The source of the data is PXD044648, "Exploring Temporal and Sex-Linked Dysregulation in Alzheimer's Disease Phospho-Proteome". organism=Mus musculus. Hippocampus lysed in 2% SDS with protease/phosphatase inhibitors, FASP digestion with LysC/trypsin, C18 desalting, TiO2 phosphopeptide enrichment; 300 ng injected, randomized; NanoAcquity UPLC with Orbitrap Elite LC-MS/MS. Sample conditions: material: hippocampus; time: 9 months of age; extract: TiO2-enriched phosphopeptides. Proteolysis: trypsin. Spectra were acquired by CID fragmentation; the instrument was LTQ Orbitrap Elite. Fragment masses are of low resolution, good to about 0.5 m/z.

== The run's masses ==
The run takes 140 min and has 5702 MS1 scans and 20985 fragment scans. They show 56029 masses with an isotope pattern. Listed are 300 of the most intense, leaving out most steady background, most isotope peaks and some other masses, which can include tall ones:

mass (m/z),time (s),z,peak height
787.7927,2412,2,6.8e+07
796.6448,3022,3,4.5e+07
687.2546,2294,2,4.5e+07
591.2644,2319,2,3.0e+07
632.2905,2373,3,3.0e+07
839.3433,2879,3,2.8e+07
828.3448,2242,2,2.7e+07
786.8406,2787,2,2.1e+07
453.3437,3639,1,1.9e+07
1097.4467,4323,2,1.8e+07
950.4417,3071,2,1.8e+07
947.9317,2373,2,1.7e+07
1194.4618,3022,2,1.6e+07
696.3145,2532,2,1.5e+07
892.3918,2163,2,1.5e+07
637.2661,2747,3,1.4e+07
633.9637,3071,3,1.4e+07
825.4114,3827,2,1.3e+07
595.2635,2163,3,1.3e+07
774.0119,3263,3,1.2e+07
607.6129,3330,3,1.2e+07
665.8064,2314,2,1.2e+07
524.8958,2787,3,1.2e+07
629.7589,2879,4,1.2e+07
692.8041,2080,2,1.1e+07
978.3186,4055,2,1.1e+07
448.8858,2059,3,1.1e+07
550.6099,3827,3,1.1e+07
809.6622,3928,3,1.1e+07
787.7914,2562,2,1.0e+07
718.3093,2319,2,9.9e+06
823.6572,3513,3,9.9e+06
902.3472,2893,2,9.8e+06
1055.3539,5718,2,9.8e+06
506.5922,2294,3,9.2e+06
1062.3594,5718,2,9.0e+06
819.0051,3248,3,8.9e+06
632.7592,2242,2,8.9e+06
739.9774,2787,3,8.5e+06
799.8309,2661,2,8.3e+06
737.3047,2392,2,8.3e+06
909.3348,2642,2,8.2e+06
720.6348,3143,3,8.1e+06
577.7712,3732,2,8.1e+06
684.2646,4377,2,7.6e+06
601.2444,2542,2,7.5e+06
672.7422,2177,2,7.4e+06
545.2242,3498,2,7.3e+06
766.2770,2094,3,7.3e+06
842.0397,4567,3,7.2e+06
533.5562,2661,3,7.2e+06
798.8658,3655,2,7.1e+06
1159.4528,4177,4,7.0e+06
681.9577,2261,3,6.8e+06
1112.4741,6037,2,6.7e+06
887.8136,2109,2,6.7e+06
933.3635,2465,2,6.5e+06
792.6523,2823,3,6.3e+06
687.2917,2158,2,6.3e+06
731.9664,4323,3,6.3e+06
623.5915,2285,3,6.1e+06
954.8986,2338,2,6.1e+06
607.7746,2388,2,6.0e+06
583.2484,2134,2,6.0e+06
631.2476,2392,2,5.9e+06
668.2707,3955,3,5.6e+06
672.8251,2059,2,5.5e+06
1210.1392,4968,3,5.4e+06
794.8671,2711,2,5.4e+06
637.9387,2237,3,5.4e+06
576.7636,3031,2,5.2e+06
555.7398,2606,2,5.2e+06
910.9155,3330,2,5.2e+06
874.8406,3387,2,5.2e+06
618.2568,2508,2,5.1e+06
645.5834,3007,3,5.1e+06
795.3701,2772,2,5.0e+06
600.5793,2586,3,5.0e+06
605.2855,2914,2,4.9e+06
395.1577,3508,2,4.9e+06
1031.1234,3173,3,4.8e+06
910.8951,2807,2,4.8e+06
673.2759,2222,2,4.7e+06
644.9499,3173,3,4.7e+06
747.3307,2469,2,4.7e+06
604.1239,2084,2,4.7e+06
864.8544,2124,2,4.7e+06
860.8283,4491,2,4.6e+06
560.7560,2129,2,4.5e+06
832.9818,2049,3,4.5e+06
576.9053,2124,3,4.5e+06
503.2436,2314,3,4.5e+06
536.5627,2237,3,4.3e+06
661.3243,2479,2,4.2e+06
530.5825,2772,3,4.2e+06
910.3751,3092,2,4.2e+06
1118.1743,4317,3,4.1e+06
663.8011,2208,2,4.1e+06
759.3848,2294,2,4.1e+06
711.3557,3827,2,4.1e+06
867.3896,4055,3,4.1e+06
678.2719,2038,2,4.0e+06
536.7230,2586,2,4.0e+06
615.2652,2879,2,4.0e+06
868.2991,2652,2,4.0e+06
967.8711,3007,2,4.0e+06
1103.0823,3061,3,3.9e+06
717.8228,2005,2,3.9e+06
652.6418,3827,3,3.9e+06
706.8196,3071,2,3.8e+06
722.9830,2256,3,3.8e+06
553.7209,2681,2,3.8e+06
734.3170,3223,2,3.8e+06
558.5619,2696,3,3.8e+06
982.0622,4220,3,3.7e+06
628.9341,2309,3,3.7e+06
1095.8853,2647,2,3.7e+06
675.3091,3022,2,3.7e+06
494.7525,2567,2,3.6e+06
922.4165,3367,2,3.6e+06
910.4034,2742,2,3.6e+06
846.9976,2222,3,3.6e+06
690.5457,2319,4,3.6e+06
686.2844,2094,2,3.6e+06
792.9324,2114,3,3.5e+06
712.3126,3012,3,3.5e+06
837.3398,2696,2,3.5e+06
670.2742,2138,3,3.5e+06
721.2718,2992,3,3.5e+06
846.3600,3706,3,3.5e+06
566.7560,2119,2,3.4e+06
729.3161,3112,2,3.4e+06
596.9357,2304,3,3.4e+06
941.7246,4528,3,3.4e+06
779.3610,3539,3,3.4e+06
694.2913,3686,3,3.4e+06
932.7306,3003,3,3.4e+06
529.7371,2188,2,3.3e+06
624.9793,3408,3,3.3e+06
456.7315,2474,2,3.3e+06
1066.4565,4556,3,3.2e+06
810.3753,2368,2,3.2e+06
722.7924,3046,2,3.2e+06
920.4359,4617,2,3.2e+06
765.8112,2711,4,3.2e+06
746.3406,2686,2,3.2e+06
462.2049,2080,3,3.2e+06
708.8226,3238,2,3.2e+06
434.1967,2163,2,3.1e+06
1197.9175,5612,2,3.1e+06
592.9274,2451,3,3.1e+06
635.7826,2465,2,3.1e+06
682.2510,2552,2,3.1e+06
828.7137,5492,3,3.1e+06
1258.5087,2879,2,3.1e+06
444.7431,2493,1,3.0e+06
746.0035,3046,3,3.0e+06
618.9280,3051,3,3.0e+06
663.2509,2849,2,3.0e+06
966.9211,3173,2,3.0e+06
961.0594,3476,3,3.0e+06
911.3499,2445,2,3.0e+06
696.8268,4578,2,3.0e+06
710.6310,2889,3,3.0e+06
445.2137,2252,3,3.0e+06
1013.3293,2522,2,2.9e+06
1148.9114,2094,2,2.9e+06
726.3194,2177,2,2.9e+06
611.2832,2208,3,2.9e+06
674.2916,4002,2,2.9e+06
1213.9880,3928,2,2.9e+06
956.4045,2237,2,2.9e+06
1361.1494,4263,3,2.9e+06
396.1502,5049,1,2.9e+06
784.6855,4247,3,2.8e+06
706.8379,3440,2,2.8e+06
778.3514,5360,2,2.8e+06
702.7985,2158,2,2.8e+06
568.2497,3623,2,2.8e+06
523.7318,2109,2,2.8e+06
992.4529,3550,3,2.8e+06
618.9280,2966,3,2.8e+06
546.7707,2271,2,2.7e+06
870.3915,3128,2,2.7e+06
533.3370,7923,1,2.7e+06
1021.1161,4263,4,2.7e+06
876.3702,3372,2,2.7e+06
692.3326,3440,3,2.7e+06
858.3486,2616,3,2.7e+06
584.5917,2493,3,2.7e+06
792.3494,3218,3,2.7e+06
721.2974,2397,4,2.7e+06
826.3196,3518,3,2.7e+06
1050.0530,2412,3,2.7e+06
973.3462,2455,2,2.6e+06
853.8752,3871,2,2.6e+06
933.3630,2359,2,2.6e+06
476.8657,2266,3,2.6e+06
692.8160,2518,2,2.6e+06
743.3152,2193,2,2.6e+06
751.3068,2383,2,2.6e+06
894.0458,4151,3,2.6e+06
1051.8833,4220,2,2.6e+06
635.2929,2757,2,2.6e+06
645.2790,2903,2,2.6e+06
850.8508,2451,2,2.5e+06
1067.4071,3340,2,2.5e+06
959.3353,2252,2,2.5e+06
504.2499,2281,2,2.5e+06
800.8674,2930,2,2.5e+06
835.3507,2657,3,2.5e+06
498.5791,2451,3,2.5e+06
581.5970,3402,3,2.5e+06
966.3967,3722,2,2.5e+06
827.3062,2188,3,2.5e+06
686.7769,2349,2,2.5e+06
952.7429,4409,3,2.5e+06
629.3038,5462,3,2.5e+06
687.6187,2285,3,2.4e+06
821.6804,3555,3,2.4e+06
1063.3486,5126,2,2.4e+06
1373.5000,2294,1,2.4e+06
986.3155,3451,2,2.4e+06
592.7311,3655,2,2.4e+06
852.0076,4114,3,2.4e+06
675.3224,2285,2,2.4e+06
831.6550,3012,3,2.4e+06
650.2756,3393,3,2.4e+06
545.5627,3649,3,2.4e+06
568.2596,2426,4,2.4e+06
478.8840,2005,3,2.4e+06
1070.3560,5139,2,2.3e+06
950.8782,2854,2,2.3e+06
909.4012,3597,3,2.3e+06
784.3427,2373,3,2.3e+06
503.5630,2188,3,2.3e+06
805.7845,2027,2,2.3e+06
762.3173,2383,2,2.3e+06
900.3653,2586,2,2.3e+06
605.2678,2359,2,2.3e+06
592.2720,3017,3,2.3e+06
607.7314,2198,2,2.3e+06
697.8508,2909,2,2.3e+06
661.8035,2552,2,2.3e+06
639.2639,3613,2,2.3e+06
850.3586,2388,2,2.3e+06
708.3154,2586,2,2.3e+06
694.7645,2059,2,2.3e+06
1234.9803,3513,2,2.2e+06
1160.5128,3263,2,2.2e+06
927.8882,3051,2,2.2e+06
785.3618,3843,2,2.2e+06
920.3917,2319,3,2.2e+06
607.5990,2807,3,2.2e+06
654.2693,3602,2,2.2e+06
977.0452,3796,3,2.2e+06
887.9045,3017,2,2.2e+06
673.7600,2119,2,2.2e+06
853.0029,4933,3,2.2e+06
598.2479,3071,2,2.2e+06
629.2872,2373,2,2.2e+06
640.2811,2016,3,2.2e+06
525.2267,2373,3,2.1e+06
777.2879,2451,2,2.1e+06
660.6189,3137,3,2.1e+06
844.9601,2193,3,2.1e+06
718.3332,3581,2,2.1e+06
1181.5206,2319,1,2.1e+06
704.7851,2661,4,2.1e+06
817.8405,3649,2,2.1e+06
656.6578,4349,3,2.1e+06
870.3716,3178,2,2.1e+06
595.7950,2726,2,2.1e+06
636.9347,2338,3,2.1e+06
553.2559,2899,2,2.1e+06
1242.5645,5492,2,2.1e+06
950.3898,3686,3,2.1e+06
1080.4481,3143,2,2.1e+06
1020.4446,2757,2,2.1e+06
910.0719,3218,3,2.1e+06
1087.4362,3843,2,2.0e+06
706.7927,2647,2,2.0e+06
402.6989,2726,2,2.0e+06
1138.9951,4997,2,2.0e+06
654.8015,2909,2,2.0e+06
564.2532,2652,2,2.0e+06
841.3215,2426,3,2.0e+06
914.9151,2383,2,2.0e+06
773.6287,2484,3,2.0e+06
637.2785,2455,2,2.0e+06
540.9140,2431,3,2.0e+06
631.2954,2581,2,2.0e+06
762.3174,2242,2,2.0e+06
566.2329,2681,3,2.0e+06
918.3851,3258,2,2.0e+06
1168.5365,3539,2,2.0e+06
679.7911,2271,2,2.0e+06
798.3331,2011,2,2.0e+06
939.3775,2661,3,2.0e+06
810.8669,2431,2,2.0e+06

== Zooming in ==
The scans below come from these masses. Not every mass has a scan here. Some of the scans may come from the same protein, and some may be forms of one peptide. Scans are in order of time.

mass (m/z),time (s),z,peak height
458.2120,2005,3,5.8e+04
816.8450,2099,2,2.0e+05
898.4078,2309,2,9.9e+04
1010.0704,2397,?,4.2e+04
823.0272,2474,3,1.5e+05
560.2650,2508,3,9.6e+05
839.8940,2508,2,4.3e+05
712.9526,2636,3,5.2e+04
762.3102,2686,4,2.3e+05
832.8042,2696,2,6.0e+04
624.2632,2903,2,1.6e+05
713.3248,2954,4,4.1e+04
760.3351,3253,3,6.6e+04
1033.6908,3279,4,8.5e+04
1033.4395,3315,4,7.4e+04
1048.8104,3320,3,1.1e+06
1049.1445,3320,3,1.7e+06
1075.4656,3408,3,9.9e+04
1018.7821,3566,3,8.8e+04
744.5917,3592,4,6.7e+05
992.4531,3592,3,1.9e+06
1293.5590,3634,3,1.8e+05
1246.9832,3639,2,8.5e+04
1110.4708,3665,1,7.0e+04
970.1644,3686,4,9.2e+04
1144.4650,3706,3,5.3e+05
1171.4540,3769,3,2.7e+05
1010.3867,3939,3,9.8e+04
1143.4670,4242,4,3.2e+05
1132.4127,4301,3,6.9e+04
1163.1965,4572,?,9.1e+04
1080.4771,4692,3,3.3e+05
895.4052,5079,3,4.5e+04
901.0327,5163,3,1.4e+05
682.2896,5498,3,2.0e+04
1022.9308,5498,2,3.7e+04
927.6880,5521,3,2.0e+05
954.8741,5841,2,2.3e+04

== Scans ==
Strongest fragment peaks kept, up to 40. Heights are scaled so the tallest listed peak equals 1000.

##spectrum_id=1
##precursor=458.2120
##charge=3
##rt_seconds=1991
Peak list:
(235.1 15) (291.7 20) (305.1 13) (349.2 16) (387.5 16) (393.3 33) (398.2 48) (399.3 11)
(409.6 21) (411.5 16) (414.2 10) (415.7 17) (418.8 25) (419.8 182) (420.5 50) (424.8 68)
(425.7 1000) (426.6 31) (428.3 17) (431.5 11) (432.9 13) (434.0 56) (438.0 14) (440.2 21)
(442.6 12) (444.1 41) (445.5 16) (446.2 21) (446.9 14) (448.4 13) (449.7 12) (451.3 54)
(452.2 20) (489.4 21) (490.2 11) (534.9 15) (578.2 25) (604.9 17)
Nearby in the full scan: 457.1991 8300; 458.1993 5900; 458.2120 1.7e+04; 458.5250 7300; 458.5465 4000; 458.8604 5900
Likeliest peptide: RRSS(ph)LDGSESAK (confidence 0.55) or RRS(ph)SLDGSESAK (confidence 0.45)
Same sequence; the site is what is uncertain.
Protein: Probable G-protein coupled receptor 162 (Gpr162, Q3UN16)
Identified fragments (best match):
398.2 → b6 2+
425.7 → parent-H3PO4 3+

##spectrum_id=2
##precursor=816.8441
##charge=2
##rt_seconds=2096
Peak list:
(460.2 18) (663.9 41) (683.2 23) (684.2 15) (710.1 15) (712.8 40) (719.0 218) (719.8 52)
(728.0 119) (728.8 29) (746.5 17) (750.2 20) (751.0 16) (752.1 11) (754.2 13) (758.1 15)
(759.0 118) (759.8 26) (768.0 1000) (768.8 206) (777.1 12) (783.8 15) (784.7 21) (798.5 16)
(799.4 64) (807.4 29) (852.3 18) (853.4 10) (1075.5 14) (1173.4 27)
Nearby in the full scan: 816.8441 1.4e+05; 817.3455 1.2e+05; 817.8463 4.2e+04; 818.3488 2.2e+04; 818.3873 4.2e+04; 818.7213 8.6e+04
Likeliest peptide: AHGGHPGS(ph)PRGSLS(ph)R (confidence 0.45) or AHGGHPGS(ph)PRGS(ph)LSR (confidence 0.45)
Same sequence; the site is what is uncertain.
Protein: Proline-rich transmembrane protein 2 (Prrt2, E9PUL5)
Identified fragments (best match):
663.9 → y13-H3PO4 2+
683.2 → b8-H3PO4
712.8 → y13 2+
768.0 → parent-H3PO4 2+
1075.5 → y10-H3PO4
1173.4 → y10

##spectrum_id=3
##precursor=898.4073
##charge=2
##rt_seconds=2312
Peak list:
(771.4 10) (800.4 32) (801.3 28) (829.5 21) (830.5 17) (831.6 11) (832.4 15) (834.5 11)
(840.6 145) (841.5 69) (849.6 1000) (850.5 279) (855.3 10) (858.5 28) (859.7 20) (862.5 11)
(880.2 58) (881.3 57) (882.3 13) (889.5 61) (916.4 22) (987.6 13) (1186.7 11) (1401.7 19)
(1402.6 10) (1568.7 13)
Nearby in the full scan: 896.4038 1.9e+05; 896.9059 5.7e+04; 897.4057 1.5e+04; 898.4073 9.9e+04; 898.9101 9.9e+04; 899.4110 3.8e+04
Likeliest peptide: RAS(ph)GSAGAAASPSAAAAGER (confidence 0.70) or RASGS(ph)AGAAASPSAAAAGER (confidence 0.20)
Same sequence; the site is what is uncertain.
Protein: Stromal interaction molecule 2 (Stim2, P83093)
Identified fragments (best match):
829.5 → y9
849.6 → parent-H3PO4 2+
880.2 → b10
889.5 → parent-H2O 2+
916.4 → y10

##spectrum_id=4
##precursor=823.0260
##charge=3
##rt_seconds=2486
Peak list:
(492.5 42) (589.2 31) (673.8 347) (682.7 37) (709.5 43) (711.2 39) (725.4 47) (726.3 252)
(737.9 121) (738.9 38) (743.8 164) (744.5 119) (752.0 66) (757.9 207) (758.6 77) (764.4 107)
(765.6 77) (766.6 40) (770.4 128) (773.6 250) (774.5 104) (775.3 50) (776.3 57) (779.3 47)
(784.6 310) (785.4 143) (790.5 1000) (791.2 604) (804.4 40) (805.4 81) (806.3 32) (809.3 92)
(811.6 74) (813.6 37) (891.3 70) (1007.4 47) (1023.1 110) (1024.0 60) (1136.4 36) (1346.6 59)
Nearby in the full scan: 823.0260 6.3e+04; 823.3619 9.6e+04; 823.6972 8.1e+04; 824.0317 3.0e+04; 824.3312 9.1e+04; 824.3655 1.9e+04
Likeliest peptide: no reliable match

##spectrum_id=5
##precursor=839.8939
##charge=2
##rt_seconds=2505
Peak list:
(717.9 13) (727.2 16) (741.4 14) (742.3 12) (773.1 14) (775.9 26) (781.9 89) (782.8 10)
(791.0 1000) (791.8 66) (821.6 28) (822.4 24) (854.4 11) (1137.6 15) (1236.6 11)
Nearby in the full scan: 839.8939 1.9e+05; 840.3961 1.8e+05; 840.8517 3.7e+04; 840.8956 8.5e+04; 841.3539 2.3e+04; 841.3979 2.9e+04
Likeliest peptide: AGGGRPSSPSPSVVS(ph)EK (confidence 0.85)
Protein: Calcium-dependent secretion activator 1 (Cadps, Q80TJ1)
Identified fragments:
775.9 → y15 2+
791.0 → parent-H3PO4 2+
854.4 → b10
1137.6 → b13
1236.6 → b14

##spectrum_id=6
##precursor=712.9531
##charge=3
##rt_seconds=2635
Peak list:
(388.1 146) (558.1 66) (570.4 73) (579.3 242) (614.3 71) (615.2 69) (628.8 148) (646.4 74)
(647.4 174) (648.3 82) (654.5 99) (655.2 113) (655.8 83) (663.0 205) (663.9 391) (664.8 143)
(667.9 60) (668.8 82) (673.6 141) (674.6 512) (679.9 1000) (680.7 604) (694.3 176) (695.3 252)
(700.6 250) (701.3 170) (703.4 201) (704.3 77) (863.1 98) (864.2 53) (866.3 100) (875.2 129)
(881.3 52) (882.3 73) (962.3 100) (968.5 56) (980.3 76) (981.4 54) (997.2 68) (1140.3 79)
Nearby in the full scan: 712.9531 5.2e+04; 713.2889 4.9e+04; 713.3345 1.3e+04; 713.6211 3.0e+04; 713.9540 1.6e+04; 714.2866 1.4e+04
Likeliest peptide: EDSRTEYVC(cam)DS(ph)PTEGPSK (confidence 0.85)
Protein: Vezatin (Vezt, Q3ZK22)
Identified fragments:
388.1 → y4
579.3 → y10 2+
663.0 → b11-H3PO4 2+
679.9 → parent-H3PO4 3+
866.3 → b14-H2O 2+
875.2 → b14 2+
881.3 → b7
882.3 → y8
962.3 → b8-H2O
997.2 → y9

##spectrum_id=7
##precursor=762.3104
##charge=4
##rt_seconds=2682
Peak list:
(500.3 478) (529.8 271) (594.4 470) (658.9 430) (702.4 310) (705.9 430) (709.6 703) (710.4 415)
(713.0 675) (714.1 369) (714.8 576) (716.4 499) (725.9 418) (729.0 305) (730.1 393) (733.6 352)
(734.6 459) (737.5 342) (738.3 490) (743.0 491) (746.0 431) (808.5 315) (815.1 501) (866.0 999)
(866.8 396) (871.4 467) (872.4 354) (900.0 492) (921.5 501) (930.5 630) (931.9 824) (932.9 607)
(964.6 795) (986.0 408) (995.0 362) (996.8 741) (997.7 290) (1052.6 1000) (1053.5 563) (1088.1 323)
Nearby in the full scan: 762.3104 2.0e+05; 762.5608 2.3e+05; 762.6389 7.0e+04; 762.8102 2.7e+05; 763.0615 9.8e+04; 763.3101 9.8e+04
Likeliest peptide: KVEEEQEADEEDVSEEEAEDREGAS(ph)K (confidence 0.55) or KVEEEQEADEEDVS(ph)EEEAEDREGASK (confidence 0.35)
Same sequence; the site is what is uncertain.
Protein: Thioredoxin-related transmembrane protein 1 (Tmx1, Q8VBT0)
Identified fragments (best match):
529.8 → b9 2+
594.4 → b10 2+
658.9 → b11 2+
716.4 → b12 2+
808.5 → y14 2+
866.0 → y15 2+
930.5 → y16 2+
995.0 → y17 2+
1052.6 → y18 2+
1088.1 → y19 2+

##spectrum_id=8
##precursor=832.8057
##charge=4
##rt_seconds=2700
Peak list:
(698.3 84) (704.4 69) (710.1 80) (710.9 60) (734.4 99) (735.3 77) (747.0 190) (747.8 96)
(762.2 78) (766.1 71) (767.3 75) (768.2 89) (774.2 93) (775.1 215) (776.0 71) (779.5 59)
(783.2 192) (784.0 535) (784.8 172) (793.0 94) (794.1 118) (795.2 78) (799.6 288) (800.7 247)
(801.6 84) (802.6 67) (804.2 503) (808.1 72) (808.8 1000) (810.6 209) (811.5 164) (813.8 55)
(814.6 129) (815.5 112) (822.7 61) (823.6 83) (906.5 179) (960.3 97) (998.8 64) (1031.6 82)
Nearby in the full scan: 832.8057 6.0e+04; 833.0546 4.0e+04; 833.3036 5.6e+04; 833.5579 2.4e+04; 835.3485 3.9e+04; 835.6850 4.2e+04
Likeliest peptide: not identified

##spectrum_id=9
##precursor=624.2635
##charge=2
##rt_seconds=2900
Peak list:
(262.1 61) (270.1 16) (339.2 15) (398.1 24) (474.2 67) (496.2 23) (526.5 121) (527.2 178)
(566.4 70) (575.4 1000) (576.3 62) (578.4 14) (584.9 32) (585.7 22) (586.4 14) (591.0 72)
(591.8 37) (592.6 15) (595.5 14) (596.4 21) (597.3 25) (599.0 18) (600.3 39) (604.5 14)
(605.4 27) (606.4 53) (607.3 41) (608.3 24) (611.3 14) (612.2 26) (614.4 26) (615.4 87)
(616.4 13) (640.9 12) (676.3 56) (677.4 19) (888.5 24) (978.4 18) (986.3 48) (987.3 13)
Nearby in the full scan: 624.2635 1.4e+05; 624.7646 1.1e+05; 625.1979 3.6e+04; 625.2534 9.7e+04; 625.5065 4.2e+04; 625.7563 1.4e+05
Likeliest peptide: RLS(ph)LGS(ph)PDSR (confidence 0.99)
Protein: Probable G-protein coupled receptor 162 (Gpr162, Q3UN16)
Identified fragments:
262.1 → y2
339.2 → b3-H3PO4
474.2 → y4
575.4 → parent-H3PO4 2+
600.3 → y6-H3PO4
615.4 → parent-H2O 2+
676.3 → b6-H3PO4
677.4 → b6-H3PO4 isotope
888.5 → b8-H3PO4
986.3 → b8
987.3 → b8 isotope

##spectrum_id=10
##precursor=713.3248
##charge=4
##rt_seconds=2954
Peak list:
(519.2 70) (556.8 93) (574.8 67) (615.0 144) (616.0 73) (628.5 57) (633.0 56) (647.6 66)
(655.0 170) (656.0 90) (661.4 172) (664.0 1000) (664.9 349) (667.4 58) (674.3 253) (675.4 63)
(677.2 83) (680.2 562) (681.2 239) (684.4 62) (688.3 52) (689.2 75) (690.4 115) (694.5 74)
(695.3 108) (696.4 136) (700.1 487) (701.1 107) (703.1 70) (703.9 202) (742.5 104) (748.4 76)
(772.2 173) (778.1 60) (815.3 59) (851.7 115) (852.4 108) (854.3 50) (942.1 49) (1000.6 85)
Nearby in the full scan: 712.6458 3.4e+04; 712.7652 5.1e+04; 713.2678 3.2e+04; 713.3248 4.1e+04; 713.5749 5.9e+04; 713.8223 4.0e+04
Likeliest peptide: not identified

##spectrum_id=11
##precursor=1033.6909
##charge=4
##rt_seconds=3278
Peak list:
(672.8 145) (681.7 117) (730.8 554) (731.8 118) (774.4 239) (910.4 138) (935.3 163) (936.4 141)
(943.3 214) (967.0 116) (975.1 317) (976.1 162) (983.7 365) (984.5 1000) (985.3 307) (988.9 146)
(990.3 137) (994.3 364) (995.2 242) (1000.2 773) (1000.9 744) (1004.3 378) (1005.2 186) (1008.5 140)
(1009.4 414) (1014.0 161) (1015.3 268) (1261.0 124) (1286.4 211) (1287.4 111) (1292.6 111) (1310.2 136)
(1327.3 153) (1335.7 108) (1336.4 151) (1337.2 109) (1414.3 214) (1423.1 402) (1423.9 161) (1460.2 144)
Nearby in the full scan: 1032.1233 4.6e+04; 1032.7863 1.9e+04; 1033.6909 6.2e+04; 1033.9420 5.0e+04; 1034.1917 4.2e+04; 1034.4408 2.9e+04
Likeliest peptide: NIQQDNSEAGTQPQVQTDGQQTSQSPPS(ph)PELTSEES(ph)K selected as M+1 (confidence 0.20) or NIQQDNSEAGTQPQVQTDGQQTSQSPPS(ph)PELTS(ph)EESK selected as M+1 (confidence 0.20) or NIQQDNSEAGTQPQVQTDGQQTSQSPPS(ph)PELT(ph)SEESK selected as M+1 (confidence 0.10) or NIQQDNSEAGTQPQVQTDGQQTSQSPPSPELTS(ph)EES(ph)K selected as M+1 (confidence 0.05)
Same sequence; the site is what is uncertain.
Protein: Heat shock protein 105 kDa (Hsph1, Q61699), if the peptide is right
Identified fragments (best match):
730.8 → y12 2+
774.4 → y13 2+
1000.2 → b9
1009.4 → parent-H3PO4 4+
1261.0 → y22 2+
1286.4 → b12
1287.4 → b12 isotope
1292.6 → b24 2+
1336.4 → b25 2+
1423.1 → y25 2+
1460.2 → y12

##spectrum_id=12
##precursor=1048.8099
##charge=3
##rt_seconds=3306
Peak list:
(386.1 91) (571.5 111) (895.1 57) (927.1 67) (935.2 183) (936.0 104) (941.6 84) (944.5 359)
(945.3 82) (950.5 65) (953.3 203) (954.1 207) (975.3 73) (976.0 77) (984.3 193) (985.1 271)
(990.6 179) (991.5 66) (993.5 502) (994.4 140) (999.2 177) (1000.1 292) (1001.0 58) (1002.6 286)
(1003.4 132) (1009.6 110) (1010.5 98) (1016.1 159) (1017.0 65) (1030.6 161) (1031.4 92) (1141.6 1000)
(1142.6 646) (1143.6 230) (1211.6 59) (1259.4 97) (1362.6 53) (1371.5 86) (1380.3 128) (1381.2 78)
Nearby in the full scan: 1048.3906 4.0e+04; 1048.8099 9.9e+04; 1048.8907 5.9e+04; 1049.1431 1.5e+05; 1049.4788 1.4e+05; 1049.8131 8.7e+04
Likeliest peptide: SAT(ph)PATDGRAT(ph)PATEESTVPATQSSALPAAK (confidence 0.10) or SAT(ph)PATDGRATPATEES(ph)TVPATQSSALPAAK (confidence 0.05) or S(ph)ATPATDGRAT(ph)PATEESTVPATQSSALPAAK (confidence 0.05)
Same sequence; the site is what is uncertain.
Protein: CaM kinase-like vesicle-associated protein (Camkv, Q3UHL1), if the peptide is right
Identified fragments (best match):
386.1 → y4
571.5 → y12 2+
953.3 → b18 2+ or b19-H3PO4 2+
993.5 → b19-H2O 2+
1002.6 → b19 2+
1141.6 → y12
1142.6 → y12 isotope
1371.5 → b27-H2O 2+ or b27-NH3 2+
1380.3 → b27 2+

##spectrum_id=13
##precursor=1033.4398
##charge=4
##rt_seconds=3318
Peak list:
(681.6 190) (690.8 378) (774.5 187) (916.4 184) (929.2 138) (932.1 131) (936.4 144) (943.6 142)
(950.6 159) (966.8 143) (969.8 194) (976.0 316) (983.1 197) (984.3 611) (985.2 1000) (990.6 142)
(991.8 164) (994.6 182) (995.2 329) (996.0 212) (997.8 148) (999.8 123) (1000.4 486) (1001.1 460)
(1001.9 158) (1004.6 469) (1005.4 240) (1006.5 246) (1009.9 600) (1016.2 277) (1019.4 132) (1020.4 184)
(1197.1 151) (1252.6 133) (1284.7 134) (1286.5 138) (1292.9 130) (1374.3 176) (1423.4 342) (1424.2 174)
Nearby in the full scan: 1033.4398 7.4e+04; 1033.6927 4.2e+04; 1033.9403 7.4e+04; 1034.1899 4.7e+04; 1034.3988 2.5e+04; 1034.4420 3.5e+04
Likeliest peptide: NIQQDNSEAGTQPQVQTDGQQTSQS(ph)PPS(ph)PELTSEESK (confidence 0.40) or NIQQDNSEAGTQPQVQTDGQQTS(ph)QSPPS(ph)PELTSEESK (confidence 0.10) or NIQQDNSEAGTQPQVQTDGQQTSQS(ph)PPSPELTSEES(ph)K (confidence 0.05) or NIQQDNSEAGTQPQVQTDGQQTSQS(ph)PPSPELTS(ph)EESK (confidence 0.05)
Same sequence; the site is what is uncertain.
Protein: Heat shock protein 105 kDa (Hsph1, Q61699), if the peptide is right
Identified fragments (best match):
690.8 → y12 2+
774.5 → y13 2+
929.2 → b8
1000.4 → b9
1006.5 → b19 2+
1019.4 → y9
1197.1 → y21 2+
1286.5 → b12
1292.9 → b24 2+
1374.3 → y25-H3PO4 2+ or y24 2+
1423.4 → y25 2+
1424.2 → b27-H3PO4 2+

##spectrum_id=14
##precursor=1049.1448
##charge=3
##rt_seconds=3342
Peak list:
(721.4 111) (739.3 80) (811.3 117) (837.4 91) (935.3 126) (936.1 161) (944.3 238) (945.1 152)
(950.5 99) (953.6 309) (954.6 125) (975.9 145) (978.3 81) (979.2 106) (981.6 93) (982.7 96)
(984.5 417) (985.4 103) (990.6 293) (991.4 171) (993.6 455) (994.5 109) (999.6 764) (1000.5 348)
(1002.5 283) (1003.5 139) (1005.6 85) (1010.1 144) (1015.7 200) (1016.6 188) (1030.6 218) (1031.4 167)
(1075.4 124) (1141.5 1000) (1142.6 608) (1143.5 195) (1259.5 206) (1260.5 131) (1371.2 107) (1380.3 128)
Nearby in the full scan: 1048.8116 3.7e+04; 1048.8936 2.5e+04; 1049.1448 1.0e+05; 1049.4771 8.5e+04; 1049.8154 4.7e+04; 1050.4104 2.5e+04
Likeliest peptide: SAT(ph)PATDGRAT(ph)PATEESTVPATQSSALPAAK selected as M+1 (confidence 0.15) or S(ph)ATPATDGRAT(ph)PATEESTVPATQSSALPAAK selected as M+1 (confidence 0.05) or SAT(ph)PATDGRATPATEES(ph)TVPATQSSALPAAK selected as M+1 (confidence 0.05)
Same sequence; the site is what is uncertain.
Protein: CaM kinase-like vesicle-associated protein (Camkv, Q3UHL1), if the peptide is right
Identified fragments (best match):
936.1 → y28 3+
993.6 → b19-H2O 2+
1141.5 → y12
1142.6 → y12 isotope
1371.2 → b27-H2O 2+
1380.3 → b27 2+

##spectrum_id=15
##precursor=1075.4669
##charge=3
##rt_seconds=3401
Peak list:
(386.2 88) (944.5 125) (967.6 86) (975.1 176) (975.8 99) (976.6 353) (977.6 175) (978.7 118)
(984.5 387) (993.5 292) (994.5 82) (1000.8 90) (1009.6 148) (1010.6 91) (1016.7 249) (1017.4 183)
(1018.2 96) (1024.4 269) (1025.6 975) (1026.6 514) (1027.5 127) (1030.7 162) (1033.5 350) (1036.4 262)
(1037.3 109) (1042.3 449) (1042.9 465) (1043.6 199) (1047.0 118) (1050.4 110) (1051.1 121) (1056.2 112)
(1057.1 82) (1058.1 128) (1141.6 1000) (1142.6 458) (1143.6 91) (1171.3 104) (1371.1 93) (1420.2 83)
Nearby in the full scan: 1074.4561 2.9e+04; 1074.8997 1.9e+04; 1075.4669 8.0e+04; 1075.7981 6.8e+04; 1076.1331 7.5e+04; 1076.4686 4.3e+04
Likeliest peptide: no peptide assigned

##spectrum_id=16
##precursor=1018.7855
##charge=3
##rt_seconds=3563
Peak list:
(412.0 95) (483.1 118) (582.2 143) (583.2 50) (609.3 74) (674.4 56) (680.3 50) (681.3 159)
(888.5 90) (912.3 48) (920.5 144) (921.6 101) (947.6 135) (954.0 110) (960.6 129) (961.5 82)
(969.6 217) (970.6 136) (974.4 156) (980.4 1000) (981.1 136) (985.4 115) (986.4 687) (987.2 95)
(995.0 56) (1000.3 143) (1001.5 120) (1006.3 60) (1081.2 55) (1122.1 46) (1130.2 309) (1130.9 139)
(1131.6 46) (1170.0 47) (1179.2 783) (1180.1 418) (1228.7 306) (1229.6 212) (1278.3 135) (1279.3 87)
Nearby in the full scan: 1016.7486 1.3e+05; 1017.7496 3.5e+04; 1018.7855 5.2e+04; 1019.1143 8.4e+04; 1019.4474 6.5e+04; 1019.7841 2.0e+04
Likeliest peptide: QENGAVVPLQAGDGEEGPAPQPHS(ph)PPS(ph)TK (confidence 0.60) or QENGAVVPLQAGDGEEGPAPQPHS(ph)PPST(ph)K (confidence 0.25)
Same sequence; the site is what is uncertain.
Protein: Proline-rich transmembrane protein 2 (Prrt2, E9PUL5)
Identified fragments (best match):
412.0 → b4-NH3
483.1 → b5-NH3
582.2 → b6-NH3
583.2 → b6-NH3 isotope
609.3 → y5
680.3 → b7-H2O
681.3 → b7-NH3
888.5 → y16 2+
912.3 → y8-H3PO4
974.4 → y18 2+
986.4 → parent-H3PO4 3+
1130.2 → y22-H3PO4 2+ or y21 2+
1170.0 → y22-H2O 2+
1179.2 → y22 2+
1228.7 → y23 2+
1278.3 → y24 2+

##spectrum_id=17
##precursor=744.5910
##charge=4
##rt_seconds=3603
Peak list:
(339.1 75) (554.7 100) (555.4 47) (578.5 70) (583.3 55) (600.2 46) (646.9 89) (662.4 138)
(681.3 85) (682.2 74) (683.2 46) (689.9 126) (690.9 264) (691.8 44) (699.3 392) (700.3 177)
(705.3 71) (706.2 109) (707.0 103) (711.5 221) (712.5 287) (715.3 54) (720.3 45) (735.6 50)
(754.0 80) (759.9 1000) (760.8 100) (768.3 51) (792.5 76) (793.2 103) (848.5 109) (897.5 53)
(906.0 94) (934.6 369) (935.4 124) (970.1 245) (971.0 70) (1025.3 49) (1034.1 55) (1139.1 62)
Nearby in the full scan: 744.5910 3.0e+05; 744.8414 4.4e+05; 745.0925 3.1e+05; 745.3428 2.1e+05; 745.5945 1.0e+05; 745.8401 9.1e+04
Likeliest peptide: QEN(deam)GAVVPLQAGDGEEGPAPQPHSPPST(ph)K (confidence 0.85) or Q(deam)ENGAVVPLQAGDGEEGPAPQPHSPPST(ph)K (confidence 0.05)
Protein: Proline-rich transmembrane protein 2 (Prrt2, E9PUL5)
Identified fragments (best match):
578.5 → y10 2+
600.2 → b6
662.4 → y12 2+
681.3 → b7-H2O
689.9 → y20 3+
690.9 → y13 2+
699.3 → b7
700.3 → b7 isotope
706.2 → y14-H3PO4 2+
735.6 → y7-H3PO4
759.9 → y22 3+
848.5 → y16 2+
906.0 → y17 2+
934.6 → y18 2+
970.1 → y19 2+
1034.1 → y20 2+
1139.1 → y22 2+

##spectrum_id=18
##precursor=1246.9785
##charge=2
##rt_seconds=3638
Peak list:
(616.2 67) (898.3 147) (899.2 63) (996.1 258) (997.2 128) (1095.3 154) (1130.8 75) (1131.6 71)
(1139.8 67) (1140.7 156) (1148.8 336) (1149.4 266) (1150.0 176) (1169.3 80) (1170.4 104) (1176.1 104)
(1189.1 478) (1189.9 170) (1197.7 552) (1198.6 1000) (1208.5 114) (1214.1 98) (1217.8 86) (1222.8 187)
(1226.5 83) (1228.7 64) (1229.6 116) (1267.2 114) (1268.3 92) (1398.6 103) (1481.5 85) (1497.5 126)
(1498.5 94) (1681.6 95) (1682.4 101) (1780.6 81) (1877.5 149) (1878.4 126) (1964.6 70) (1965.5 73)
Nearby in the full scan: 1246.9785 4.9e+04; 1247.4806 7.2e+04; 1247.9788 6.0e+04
Likeliest peptide: EEQAASPVAEDVGDVGVS(ph)S(ph)DDEK (confidence 0.90)
Protein: Phosphatidate phosphatase LPIN2 (Lpin2, Q99PI5)
Identified fragments:
616.2 → b6
898.3 → y8-H3PO4
899.2 → y8-H3PO4 isotope
996.1 → y8
1095.3 → y9
1169.3 → y11-H3PO4
1197.7 → parent-H3PO4 2+
1208.5 → b12-H2O
1226.5 → b12
1267.2 → y11
1398.6 → b14
1481.5 → y13
1497.5 → b15
1498.5 → b15 isotope
1681.6 → y15
1780.6 → y16
1877.5 → y17
1878.4 → y17 isotope
1964.6 → y18
1965.5 → y18 isotope

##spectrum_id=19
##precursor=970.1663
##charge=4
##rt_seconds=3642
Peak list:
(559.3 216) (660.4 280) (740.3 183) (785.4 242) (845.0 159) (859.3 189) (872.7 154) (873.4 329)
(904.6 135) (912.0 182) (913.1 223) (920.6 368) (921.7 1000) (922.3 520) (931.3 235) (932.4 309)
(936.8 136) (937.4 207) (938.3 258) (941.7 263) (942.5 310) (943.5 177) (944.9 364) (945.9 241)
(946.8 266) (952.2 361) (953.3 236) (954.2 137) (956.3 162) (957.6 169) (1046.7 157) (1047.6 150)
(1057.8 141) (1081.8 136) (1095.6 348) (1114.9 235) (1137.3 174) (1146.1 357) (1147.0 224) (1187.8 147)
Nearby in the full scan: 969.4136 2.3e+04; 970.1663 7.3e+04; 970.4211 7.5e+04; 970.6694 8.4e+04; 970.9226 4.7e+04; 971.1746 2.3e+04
Likeliest peptide: SATPATDGSATPATDGSVTPATDGSIT(ph)PATDGSVT(ph)PATDR (confidence 0.15) or SATPATDGSATPATDGSVTPATDGS(ph)ITPATDGSVT(ph)PATDR (confidence 0.10) or SATPATDGSATPATDGSVTPATDGSIT(ph)PATDGS(ph)VTPATDR (confidence 0.05)
Same sequence; the site is what is uncertain.
Protein: CaM kinase-like vesicle-associated protein (Camkv, Q3UHL1), if the peptide is right
Identified fragments (best match):
559.3 → y5
740.3 → y6
859.3 → b10
912.0 → y18-H3PO4 2+
942.5 → b11-H2O
943.5 → b11-H2O isotope
1046.7 → y21-H3PO4 2+ or y20 2+
1095.6 → y21 2+
1146.1 → y22 2+

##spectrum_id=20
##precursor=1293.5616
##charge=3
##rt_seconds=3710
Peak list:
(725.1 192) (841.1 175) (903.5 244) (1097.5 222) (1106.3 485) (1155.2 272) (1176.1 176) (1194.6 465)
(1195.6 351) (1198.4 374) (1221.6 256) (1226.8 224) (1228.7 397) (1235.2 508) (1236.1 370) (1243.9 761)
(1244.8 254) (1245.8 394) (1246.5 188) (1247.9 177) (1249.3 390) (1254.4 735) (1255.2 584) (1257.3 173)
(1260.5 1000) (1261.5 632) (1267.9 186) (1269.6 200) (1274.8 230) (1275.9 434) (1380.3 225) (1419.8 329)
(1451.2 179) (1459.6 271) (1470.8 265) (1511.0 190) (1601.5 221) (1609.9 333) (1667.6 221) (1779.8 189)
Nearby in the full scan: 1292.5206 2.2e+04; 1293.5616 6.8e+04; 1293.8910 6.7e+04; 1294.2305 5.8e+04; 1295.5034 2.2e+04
Likeliest peptide: no confident match

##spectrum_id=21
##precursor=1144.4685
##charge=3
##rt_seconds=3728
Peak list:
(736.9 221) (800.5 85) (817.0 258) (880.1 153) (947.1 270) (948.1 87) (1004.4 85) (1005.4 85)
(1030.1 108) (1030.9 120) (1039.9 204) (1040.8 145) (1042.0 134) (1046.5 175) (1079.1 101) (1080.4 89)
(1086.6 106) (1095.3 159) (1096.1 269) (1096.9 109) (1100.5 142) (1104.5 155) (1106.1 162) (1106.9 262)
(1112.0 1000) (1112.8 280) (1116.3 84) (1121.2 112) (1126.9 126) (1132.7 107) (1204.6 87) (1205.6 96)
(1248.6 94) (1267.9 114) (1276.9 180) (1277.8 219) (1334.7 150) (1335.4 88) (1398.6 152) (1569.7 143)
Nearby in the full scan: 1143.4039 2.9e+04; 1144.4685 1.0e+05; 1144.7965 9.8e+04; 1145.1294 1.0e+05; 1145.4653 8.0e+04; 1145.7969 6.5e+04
Likeliest peptide: VPT(ph)EEEDGSSLEADMEC(cam)PNQRPTESSDVDK (confidence 0.45) or VPTEEEDGS(ph)SLEADMEC(cam)PNQRPTESSDVDK (confidence 0.35) or VPTEEEDGSS(ph)LEADMEC(cam)PNQRPTESSDVDK (confidence 0.05)
Same sequence; the site is what is uncertain.
Protein: Heat shock protein 105 kDa (Hsph1, Q61699)
Identified fragments (best match):
736.9 → y19 3+ or y13 2+
817.0 → y14 2+
880.1 → b7 or y8
947.1 → y16 2+
1004.4 → y17 2+
1039.9 → y18 2+
1104.5 → y19 2+
1112.0 → parent-H3PO4 3+
1204.6 → y21 2+
1276.9 → y23 2+ or b22 2+
1398.6 → y25 2+

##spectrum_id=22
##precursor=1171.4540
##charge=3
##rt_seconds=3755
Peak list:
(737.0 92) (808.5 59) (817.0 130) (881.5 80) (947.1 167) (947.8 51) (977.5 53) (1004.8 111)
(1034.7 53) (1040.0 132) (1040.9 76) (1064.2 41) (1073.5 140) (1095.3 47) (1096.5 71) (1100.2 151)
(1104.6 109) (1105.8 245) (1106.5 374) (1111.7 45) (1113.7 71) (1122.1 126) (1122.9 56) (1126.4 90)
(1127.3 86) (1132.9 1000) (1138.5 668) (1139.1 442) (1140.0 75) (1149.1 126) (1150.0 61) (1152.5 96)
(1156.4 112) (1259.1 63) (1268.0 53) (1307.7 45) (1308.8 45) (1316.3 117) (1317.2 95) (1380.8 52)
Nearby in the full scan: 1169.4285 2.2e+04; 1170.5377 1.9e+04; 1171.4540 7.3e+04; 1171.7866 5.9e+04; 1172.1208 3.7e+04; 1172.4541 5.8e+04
Likeliest peptide: VPT(ph)EEEDGSS(ph)LEADMEC(cam)PNQRPTESSDVDK selected as M+1 (confidence 0.35) or VPTEEEDGS(ph)S(ph)LEADMEC(cam)PNQRPTESSDVDK selected as M+1 (confidence 0.35) or VPT(ph)EEEDGS(ph)SLEADMEC(cam)PNQRPTESSDVDK selected as M+1 (confidence 0.15)
Same sequence; the site is what is uncertain.
Protein: Heat shock protein 105 kDa (Hsph1, Q61699)
Identified fragments (best match):
737.0 → y13 2+ or y19 3+
817.0 → y14 2+
881.5 → y15 2+
947.1 → y16 2+
977.5 → y9
1004.8 → y17 2+
1040.0 → y18 2+
1104.6 → y19 2+
1105.8 → y28 3+ or y29-H3PO4 3+
1138.5 → parent-H3PO4 3+
1259.1 → b21-H2O 2+
1316.3 → b22 2+ or y23 2+

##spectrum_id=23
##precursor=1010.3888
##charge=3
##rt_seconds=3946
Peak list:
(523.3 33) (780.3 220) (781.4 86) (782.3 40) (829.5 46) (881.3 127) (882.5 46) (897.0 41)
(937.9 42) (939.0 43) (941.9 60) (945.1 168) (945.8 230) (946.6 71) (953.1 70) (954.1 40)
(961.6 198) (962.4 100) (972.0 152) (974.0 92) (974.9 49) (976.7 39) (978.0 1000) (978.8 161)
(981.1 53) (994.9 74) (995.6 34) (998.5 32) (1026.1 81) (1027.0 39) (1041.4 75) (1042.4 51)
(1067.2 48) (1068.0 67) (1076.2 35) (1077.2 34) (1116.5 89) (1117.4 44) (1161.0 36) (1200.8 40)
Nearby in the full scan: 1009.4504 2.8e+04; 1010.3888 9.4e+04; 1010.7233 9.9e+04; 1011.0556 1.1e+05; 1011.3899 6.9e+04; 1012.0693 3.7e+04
Likeliest peptide: VRPYIAEGES(ph)DT(ph)DS(ph)DLC(cam)TPC(cam)GPPPR (confidence 0.75)
Protein: Isoform 12 of Potassium voltage-gated channel subfamily KQT member 2 (Kcnq2, Q9Z351-12) (or a close relative), if the peptide is right
Identified fragments:
523.3 → y5
780.3 → y7
781.4 → y7 isotope
829.5 → b7
881.3 → y8
882.5 → y8 isotope
945.8 → b16-H3PO4 2+
978.0 → parent-H3PO4 3+
994.9 → b16 2+
998.5 → b9-NH3
1026.1 → b17-H3PO4 2+
1041.4 → y9
1042.4 → y9 isotope
1076.2 → b18-H3PO4 2+
1116.5 → y19-H3PO4 2+ or b18-H2O 2+
1200.8 → y20 2+

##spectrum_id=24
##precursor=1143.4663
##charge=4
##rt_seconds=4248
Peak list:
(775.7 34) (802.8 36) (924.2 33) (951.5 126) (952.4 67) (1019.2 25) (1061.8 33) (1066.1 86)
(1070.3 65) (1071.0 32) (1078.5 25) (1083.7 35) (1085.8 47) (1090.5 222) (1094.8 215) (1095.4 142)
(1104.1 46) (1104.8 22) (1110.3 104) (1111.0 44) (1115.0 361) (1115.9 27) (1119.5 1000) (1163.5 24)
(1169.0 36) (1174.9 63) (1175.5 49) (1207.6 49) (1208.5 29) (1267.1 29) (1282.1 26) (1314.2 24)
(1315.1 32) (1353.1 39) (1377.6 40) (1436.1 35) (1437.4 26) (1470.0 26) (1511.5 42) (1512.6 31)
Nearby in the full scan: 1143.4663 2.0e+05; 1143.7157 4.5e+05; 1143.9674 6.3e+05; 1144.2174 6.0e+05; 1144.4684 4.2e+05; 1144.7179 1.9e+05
Likeliest peptide: no confident match

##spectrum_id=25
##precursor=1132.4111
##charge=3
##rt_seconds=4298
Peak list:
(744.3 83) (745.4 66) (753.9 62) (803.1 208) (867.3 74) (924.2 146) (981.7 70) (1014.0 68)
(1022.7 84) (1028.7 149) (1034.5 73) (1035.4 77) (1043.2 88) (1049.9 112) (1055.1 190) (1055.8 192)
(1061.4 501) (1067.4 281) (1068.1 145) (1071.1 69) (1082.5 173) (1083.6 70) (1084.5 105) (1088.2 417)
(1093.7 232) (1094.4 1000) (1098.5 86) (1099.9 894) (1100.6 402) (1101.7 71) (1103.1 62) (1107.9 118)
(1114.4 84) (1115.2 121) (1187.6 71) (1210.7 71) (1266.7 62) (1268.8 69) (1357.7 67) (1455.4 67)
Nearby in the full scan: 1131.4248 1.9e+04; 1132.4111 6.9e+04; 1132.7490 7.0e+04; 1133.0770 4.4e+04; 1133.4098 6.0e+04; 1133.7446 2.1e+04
Likeliest peptide: EEDGS(ph)FDYS(ph)DEDNKPLQGS(ph)QTS(ph)LDGTIK (confidence 0.15) or EEDGS(ph)FDYS(ph)DEDNKPLQGSQTS(ph)LDGT(ph)IK (confidence 0.10) or EEDGS(ph)FDYS(ph)DEDNKPLQGSQT(ph)S(ph)LDGTIK (confidence 0.10) or EEDGS(ph)FDYS(ph)DEDNKPLQGS(ph)QTSLDGT(ph)IK (confidence 0.10)
Same sequence; the site is what is uncertain.
Protein: Neurofascin (Nfasc, Q810U3), if the peptide is right
Identified fragments (best match):
753.9 → y14-H3PO4 2+
803.1 → y14 2+
867.3 → y15 2+
924.2 → y16 2+
981.7 → y17 2+
1094.4 → b18 2+
1099.9 → parent-H3PO4 3+
1266.7 → y11
1268.8 → y21 2+

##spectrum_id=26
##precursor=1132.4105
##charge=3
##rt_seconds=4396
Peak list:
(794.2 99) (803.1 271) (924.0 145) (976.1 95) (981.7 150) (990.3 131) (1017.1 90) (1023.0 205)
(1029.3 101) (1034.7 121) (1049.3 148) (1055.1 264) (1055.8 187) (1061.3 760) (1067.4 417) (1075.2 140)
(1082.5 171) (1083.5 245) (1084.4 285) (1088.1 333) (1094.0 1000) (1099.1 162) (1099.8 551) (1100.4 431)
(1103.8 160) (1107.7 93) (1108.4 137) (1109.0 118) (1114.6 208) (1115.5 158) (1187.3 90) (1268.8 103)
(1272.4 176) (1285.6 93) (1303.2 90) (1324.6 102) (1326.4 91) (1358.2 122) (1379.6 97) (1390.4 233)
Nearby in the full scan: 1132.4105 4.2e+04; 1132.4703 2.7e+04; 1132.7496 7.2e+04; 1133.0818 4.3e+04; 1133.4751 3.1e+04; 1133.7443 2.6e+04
Likeliest peptide: EEDGS(ph)FDYS(ph)DEDNKPLQGS(ph)QTS(ph)LDGTIK (confidence 0.10) or EEDGS(ph)FDYS(ph)DEDNKPLQGSQTS(ph)LDGT(ph)IK (confidence 0.05) or EEDGS(ph)FDYS(ph)DEDNKPLQGSQT(ph)S(ph)LDGTIK (confidence 0.05) or EEDGS(ph)FDYS(ph)DEDNKPLQGS(ph)QTSLDGT(ph)IK (confidence 0.05)
Same sequence; the site is what is uncertain.
Protein: Neurofascin (Nfasc, Q810U3), if the peptide is right
Identified fragments (best match):
803.1 → y14 2+
924.0 → y16 2+
981.7 → y17 2+
1094.0 → b18 2+
1099.8 → parent-H3PO4 3+
1103.8 → y19 2+
1187.3 → y20 2+
1268.8 → y21 2+
1326.4 → b22-H3PO4 2+ or y22 2+

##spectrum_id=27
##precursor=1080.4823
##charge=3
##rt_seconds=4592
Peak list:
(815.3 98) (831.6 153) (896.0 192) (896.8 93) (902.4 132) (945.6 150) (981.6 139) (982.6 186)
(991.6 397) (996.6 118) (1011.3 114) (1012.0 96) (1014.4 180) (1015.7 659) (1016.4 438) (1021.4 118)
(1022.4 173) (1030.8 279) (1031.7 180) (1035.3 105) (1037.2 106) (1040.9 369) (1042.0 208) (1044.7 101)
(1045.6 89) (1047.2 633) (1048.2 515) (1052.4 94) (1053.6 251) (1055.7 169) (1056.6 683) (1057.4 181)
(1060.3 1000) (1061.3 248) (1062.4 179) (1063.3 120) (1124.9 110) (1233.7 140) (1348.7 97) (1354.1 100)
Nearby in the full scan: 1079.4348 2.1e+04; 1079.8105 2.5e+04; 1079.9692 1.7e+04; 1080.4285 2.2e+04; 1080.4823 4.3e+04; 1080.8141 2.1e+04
Likeliest peptide: TVPS(ph)PPIS(ph)PQALVEGENDEQSSPDQVSAAK selected as M+2 (confidence 0.35) or T(ph)VPSPPIS(ph)PQALVEGENDEQSSPDQVSAAK selected as M+2 (confidence 0.10) or T(ph)VPS(ph)PPISPQALVEGENDEQSSPDQVSAAK selected as M+2 (confidence 0.05)
Same sequence; the site is what is uncertain.
Protein: E3 ubiquitin-protein ligase UBR4 (Ubr4, A2AN08), if the peptide is right
Identified fragments (best match):
815.3 → y8
831.6 → y16 2+
896.0 → y17 2+
902.4 → y9
945.6 → y18 2+
996.6 → b18 2+
1012.0 → b19-H3PO4 2+
1047.2 → parent-H3PO4 3+
1124.9 → b20 2+
1233.7 → y23 2+
1348.7 → b12

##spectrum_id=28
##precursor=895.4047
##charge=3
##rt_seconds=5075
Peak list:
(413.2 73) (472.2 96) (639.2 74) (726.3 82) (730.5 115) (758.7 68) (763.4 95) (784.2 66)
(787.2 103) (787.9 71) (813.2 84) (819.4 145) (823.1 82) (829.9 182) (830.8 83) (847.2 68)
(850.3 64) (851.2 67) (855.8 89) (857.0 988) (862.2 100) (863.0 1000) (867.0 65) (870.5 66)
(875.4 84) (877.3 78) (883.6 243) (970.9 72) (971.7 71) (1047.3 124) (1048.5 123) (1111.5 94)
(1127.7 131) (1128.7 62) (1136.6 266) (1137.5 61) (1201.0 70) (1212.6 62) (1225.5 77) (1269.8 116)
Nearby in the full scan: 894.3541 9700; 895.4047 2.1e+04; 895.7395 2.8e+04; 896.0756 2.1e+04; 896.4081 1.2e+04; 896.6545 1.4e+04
Likeliest peptide: EGLLPASDQEAGGPSDIFSSSS(ph)PLDK (confidence 0.80) or EGLLPASDQEAGGPSDIFSSS(ph)SPLDK (confidence 0.05)
Same sequence; the site is what is uncertain.
Protein: WASH complex subunit 2 (Washc2, Q6PGL7)
Identified fragments (best match):
413.2 → b4
472.2 → y4
639.2 → y5
726.3 → y6
730.5 → y13 2+
758.7 → y14 2+
787.2 → y15 2+
813.2 → y7
819.4 → b17 2+
823.1 → y16 2+
863.0 → parent-H3PO4 3+
970.9 → b20-H2O 2+
1047.3 → y9
1111.5 → b11
1127.7 → y22-H2O 2+
1136.6 → y22 2+
1201.0 → y24-H3PO4 2+
1225.5 → b13
1269.8 → b25 2+ or y25-NH3 2+

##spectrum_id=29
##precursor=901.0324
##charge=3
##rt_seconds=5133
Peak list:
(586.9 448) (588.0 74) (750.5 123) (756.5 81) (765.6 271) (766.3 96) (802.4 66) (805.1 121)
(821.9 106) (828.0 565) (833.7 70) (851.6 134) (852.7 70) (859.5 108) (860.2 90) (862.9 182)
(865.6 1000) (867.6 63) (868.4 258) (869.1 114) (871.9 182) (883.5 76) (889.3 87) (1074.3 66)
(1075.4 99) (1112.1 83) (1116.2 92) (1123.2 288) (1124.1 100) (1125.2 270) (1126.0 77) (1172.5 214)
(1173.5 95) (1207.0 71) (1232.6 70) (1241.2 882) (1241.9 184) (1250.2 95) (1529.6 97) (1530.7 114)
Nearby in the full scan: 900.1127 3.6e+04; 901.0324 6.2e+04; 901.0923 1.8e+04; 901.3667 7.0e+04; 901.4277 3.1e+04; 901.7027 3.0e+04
Likeliest peptide: DKEETEGNES(ph)SEATS(ph)PVNAIYSLA (confidence 0.10) or DKEETEGNESS(ph)EATS(ph)PVNAIYSLA (confidence 0.10) or DKEETEGNESSEATS(ph)PVNAIYS(ph)LA (confidence 0.10) or DKEET(ph)EGNESSEATS(ph)PVNAIYSLA (confidence 0.05)
Same sequence; the site is what is uncertain.
Protein: Neurofascin (Nfasc, Q810U3), if the peptide is right
Identified fragments (best match):
868.4 → parent-H3PO4 3+
1125.2 → b20 2+
1241.2 → b22-H2O 2+
1250.2 → b22 2+

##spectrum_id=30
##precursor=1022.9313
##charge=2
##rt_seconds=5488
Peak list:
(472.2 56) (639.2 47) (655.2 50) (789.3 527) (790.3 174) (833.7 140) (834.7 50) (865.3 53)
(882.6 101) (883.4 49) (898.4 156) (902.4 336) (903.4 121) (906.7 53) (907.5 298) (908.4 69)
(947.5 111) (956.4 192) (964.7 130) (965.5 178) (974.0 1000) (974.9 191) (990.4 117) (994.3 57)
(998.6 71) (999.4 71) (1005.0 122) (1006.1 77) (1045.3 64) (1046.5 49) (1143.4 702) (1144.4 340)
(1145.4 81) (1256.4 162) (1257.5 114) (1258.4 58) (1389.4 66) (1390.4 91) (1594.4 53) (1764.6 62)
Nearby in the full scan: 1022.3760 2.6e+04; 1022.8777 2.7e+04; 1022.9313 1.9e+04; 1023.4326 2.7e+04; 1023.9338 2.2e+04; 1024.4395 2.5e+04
Likeliest peptide: (ac)-MQEMNLLPT(ph)PES(ph)PVTR (confidence 0.85)
Protein: 26S proteasome regulatory subunit 6A (Psmc3, O88685)
Identified fragments:
472.2 → y4
639.2 → y5
789.3 → b6
790.3 → b6 isotope
865.3 → y7
902.4 → b7
903.4 → b7 isotope
974.0 → parent-H3PO4 2+
999.4 → b8
1045.3 → y9-H3PO4
1143.4 → y9
1144.4 → y9 isotope
1256.4 → y10
1257.5 → y10 isotope
1389.4 → b11-NH3

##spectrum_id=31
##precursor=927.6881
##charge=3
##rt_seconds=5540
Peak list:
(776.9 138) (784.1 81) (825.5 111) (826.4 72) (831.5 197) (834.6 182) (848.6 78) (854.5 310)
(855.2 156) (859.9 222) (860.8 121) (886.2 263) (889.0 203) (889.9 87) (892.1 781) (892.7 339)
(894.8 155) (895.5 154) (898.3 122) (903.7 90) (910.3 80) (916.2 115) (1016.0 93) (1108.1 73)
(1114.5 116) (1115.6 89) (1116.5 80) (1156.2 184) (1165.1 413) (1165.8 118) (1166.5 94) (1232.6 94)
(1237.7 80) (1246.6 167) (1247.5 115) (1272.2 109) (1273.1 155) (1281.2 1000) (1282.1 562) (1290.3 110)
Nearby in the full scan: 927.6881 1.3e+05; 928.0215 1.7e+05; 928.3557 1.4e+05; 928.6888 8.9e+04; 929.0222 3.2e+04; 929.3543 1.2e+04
Likeliest peptide: DKEETEGNES(ph)S(ph)EATS(ph)PVNAIYSLA (confidence 0.20) or DKEET(ph)EGNES(ph)SEATS(ph)PVNAIYSLA (confidence 0.10) or DKEET(ph)EGNESS(ph)EATS(ph)PVNAIYSLA (confidence 0.05) or DKEETEGNES(ph)SEAT(ph)S(ph)PVNAIYSLA (confidence 0.05)
Same sequence; the site is what is uncertain.
Protein: Neurofascin (Nfasc, Q810U3), if the peptide is right
Identified fragments (best match):
784.1 → b13 2+
834.6 → b14 2+
1016.0 → b17 2+
1114.5 → y10
1115.6 → y10 isotope
1165.1 → b20 2+
1246.6 → b21 2+
1281.2 → b22-H2O 2+
1290.3 → b22 2+

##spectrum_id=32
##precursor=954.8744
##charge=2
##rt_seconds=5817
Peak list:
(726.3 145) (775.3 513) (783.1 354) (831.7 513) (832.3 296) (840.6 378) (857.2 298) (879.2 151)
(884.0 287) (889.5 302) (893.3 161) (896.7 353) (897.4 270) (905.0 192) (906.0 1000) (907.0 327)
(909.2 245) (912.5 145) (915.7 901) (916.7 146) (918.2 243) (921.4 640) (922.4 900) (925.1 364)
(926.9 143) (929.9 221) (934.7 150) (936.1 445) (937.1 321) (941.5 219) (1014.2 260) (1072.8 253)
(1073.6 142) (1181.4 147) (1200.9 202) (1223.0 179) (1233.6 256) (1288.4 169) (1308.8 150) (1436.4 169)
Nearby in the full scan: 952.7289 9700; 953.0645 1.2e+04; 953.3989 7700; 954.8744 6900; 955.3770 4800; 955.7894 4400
Likeliest peptide: QLTVES(ph)DES(ph)GDDLLDI (confidence 0.60) or QLT(ph)VESDES(ph)GDDLLDI (confidence 0.30)
Same sequence; the site is what is uncertain.
Protein: Sodium leak channel NALCN (Nalcn, Q8BXR5)
Identified fragments (best match):
906.0 → parent-H3PO4 2+
1436.4 → b12

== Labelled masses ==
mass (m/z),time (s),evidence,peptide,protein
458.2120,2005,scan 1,RRSS(ph)LDGSESAK (site uncertain),Gpr162
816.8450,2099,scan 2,AHGGHPGS(ph)PRGSLS(ph)R (site uncertain),Prrt2
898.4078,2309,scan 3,RAS(ph)GSAGAAASPSAAAAGER (site uncertain),Stim2
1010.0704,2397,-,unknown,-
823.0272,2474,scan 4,unknown,-
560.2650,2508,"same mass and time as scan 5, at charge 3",AGGGRPSSPSPSVVS(ph)EK,Cadps
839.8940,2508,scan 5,AGGGRPSSPSPSVVS(ph)EK,Cadps
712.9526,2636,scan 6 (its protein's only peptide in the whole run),EDSRTEYVC(cam)DS(ph)PTEGPSK,Vezt (rests on one peptide)
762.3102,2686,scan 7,KVEEEQEADEEDVSEEEAEDREGAS(ph)K (site uncertain),Tmx1
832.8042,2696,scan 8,unknown,-
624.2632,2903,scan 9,RLS(ph)LGS(ph)PDSR,Gpr162
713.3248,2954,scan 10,unknown,-
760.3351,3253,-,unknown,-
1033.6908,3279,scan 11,NIQQDNSEAGTQPQVQTDGQQTSQSPPS(ph)PELTSEES(ph)K selected as M+1 (only a guess),"Hsph1, if the peptide is right"
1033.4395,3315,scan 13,NIQQDNSEAGTQPQVQTDGQQTSQS(ph)PPS(ph)PELTSEESK (only a guess),"Hsph1, if the peptide is right"
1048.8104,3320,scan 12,SAT(ph)PATDGRAT(ph)PATEESTVPATQSSALPAAK (only a guess),"Camkv, if the peptide is right"
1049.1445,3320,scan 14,SAT(ph)PATDGRAT(ph)PATEESTVPATQSSALPAAK selected as M+1 (only a guess),"Camkv, if the peptide is right"
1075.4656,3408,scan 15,unknown,-
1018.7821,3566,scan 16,QENGAVVPLQAGDGEEGPAPQPHS(ph)PPS(ph)TK (site uncertain),Prrt2
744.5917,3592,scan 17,QEN(deam)GAVVPLQAGDGEEGPAPQPHSPPST(ph)K,Prrt2
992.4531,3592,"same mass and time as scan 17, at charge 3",QEN(deam)GAVVPLQAGDGEEGPAPQPHSPPST(ph)K,Prrt2
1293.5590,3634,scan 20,unknown,-
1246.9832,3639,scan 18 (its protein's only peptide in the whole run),EEQAASPVAEDVGDVGVS(ph)S(ph)DDEK,Lpin2 (rests on one peptide)
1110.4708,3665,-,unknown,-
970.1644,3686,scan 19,SATPATDGSATPATDGSVTPATDGSIT(ph)PATDGSVT(ph)PATDR (only a guess),"Camkv, if the peptide is right"
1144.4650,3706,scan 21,VPT(ph)EEEDGSSLEADMEC(cam)PNQRPTESSDVDK (site uncertain),Hsph1
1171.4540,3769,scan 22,VPT(ph)EEEDGSS(ph)LEADMEC(cam)PNQRPTESSDVDK selected as M+1 (site uncertain),Hsph1
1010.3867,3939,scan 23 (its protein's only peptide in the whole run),VRPYIAEGES(ph)DT(ph)DS(ph)DLC(cam)TPC(cam)GPPPR (uncertain),"Kcnq2 (or a close relative), if the peptide is right (rests on one peptide)"
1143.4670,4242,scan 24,unknown,-
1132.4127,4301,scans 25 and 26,EEDGS(ph)FDYS(ph)DEDNKPLQGS(ph)QTS(ph)LDGTIK (only a guess),"Nfasc, if the peptide is right"
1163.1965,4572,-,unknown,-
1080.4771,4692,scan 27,TVPS(ph)PPIS(ph)PQALVEGENDEQSSPDQVSAAK selected as M+2 (only a guess),"Ubr4, if the peptide is right"
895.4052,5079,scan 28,EGLLPASDQEAGGPSDIFSSSS(ph)PLDK (site uncertain),Washc2
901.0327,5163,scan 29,DKEETEGNES(ph)SEATS(ph)PVNAIYSLA (only a guess),"Nfasc, if the peptide is right"
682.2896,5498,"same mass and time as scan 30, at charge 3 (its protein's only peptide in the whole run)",(ac)-MQEMNLLPT(ph)PES(ph)PVTR,Psmc3 (rests on one peptide)
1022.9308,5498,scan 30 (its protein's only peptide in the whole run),(ac)-MQEMNLLPT(ph)PES(ph)PVTR,Psmc3 (rests on one peptide)
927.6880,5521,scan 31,DKEETEGNES(ph)S(ph)EATS(ph)PVNAIYSLA (only a guess),"Nfasc, if the peptide is right"
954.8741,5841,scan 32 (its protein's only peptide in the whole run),QLTVES(ph)DES(ph)GDDLLDI (site uncertain),Nalcn (rests on one peptide)

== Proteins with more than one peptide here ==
- Scans 1 and 9: 2 peptides of Probable G-protein coupled receptor 162 (Gpr162, Q3UN16). These scans cover residues 253-264 and 537-546 of its 588 residues.
- Scans 2, 16 and 17: 2 peptides of Proline-rich transmembrane protein 2 (Prrt2, E9PUL5). These scans cover residues 185-213 and 237-251 of its 346 residues.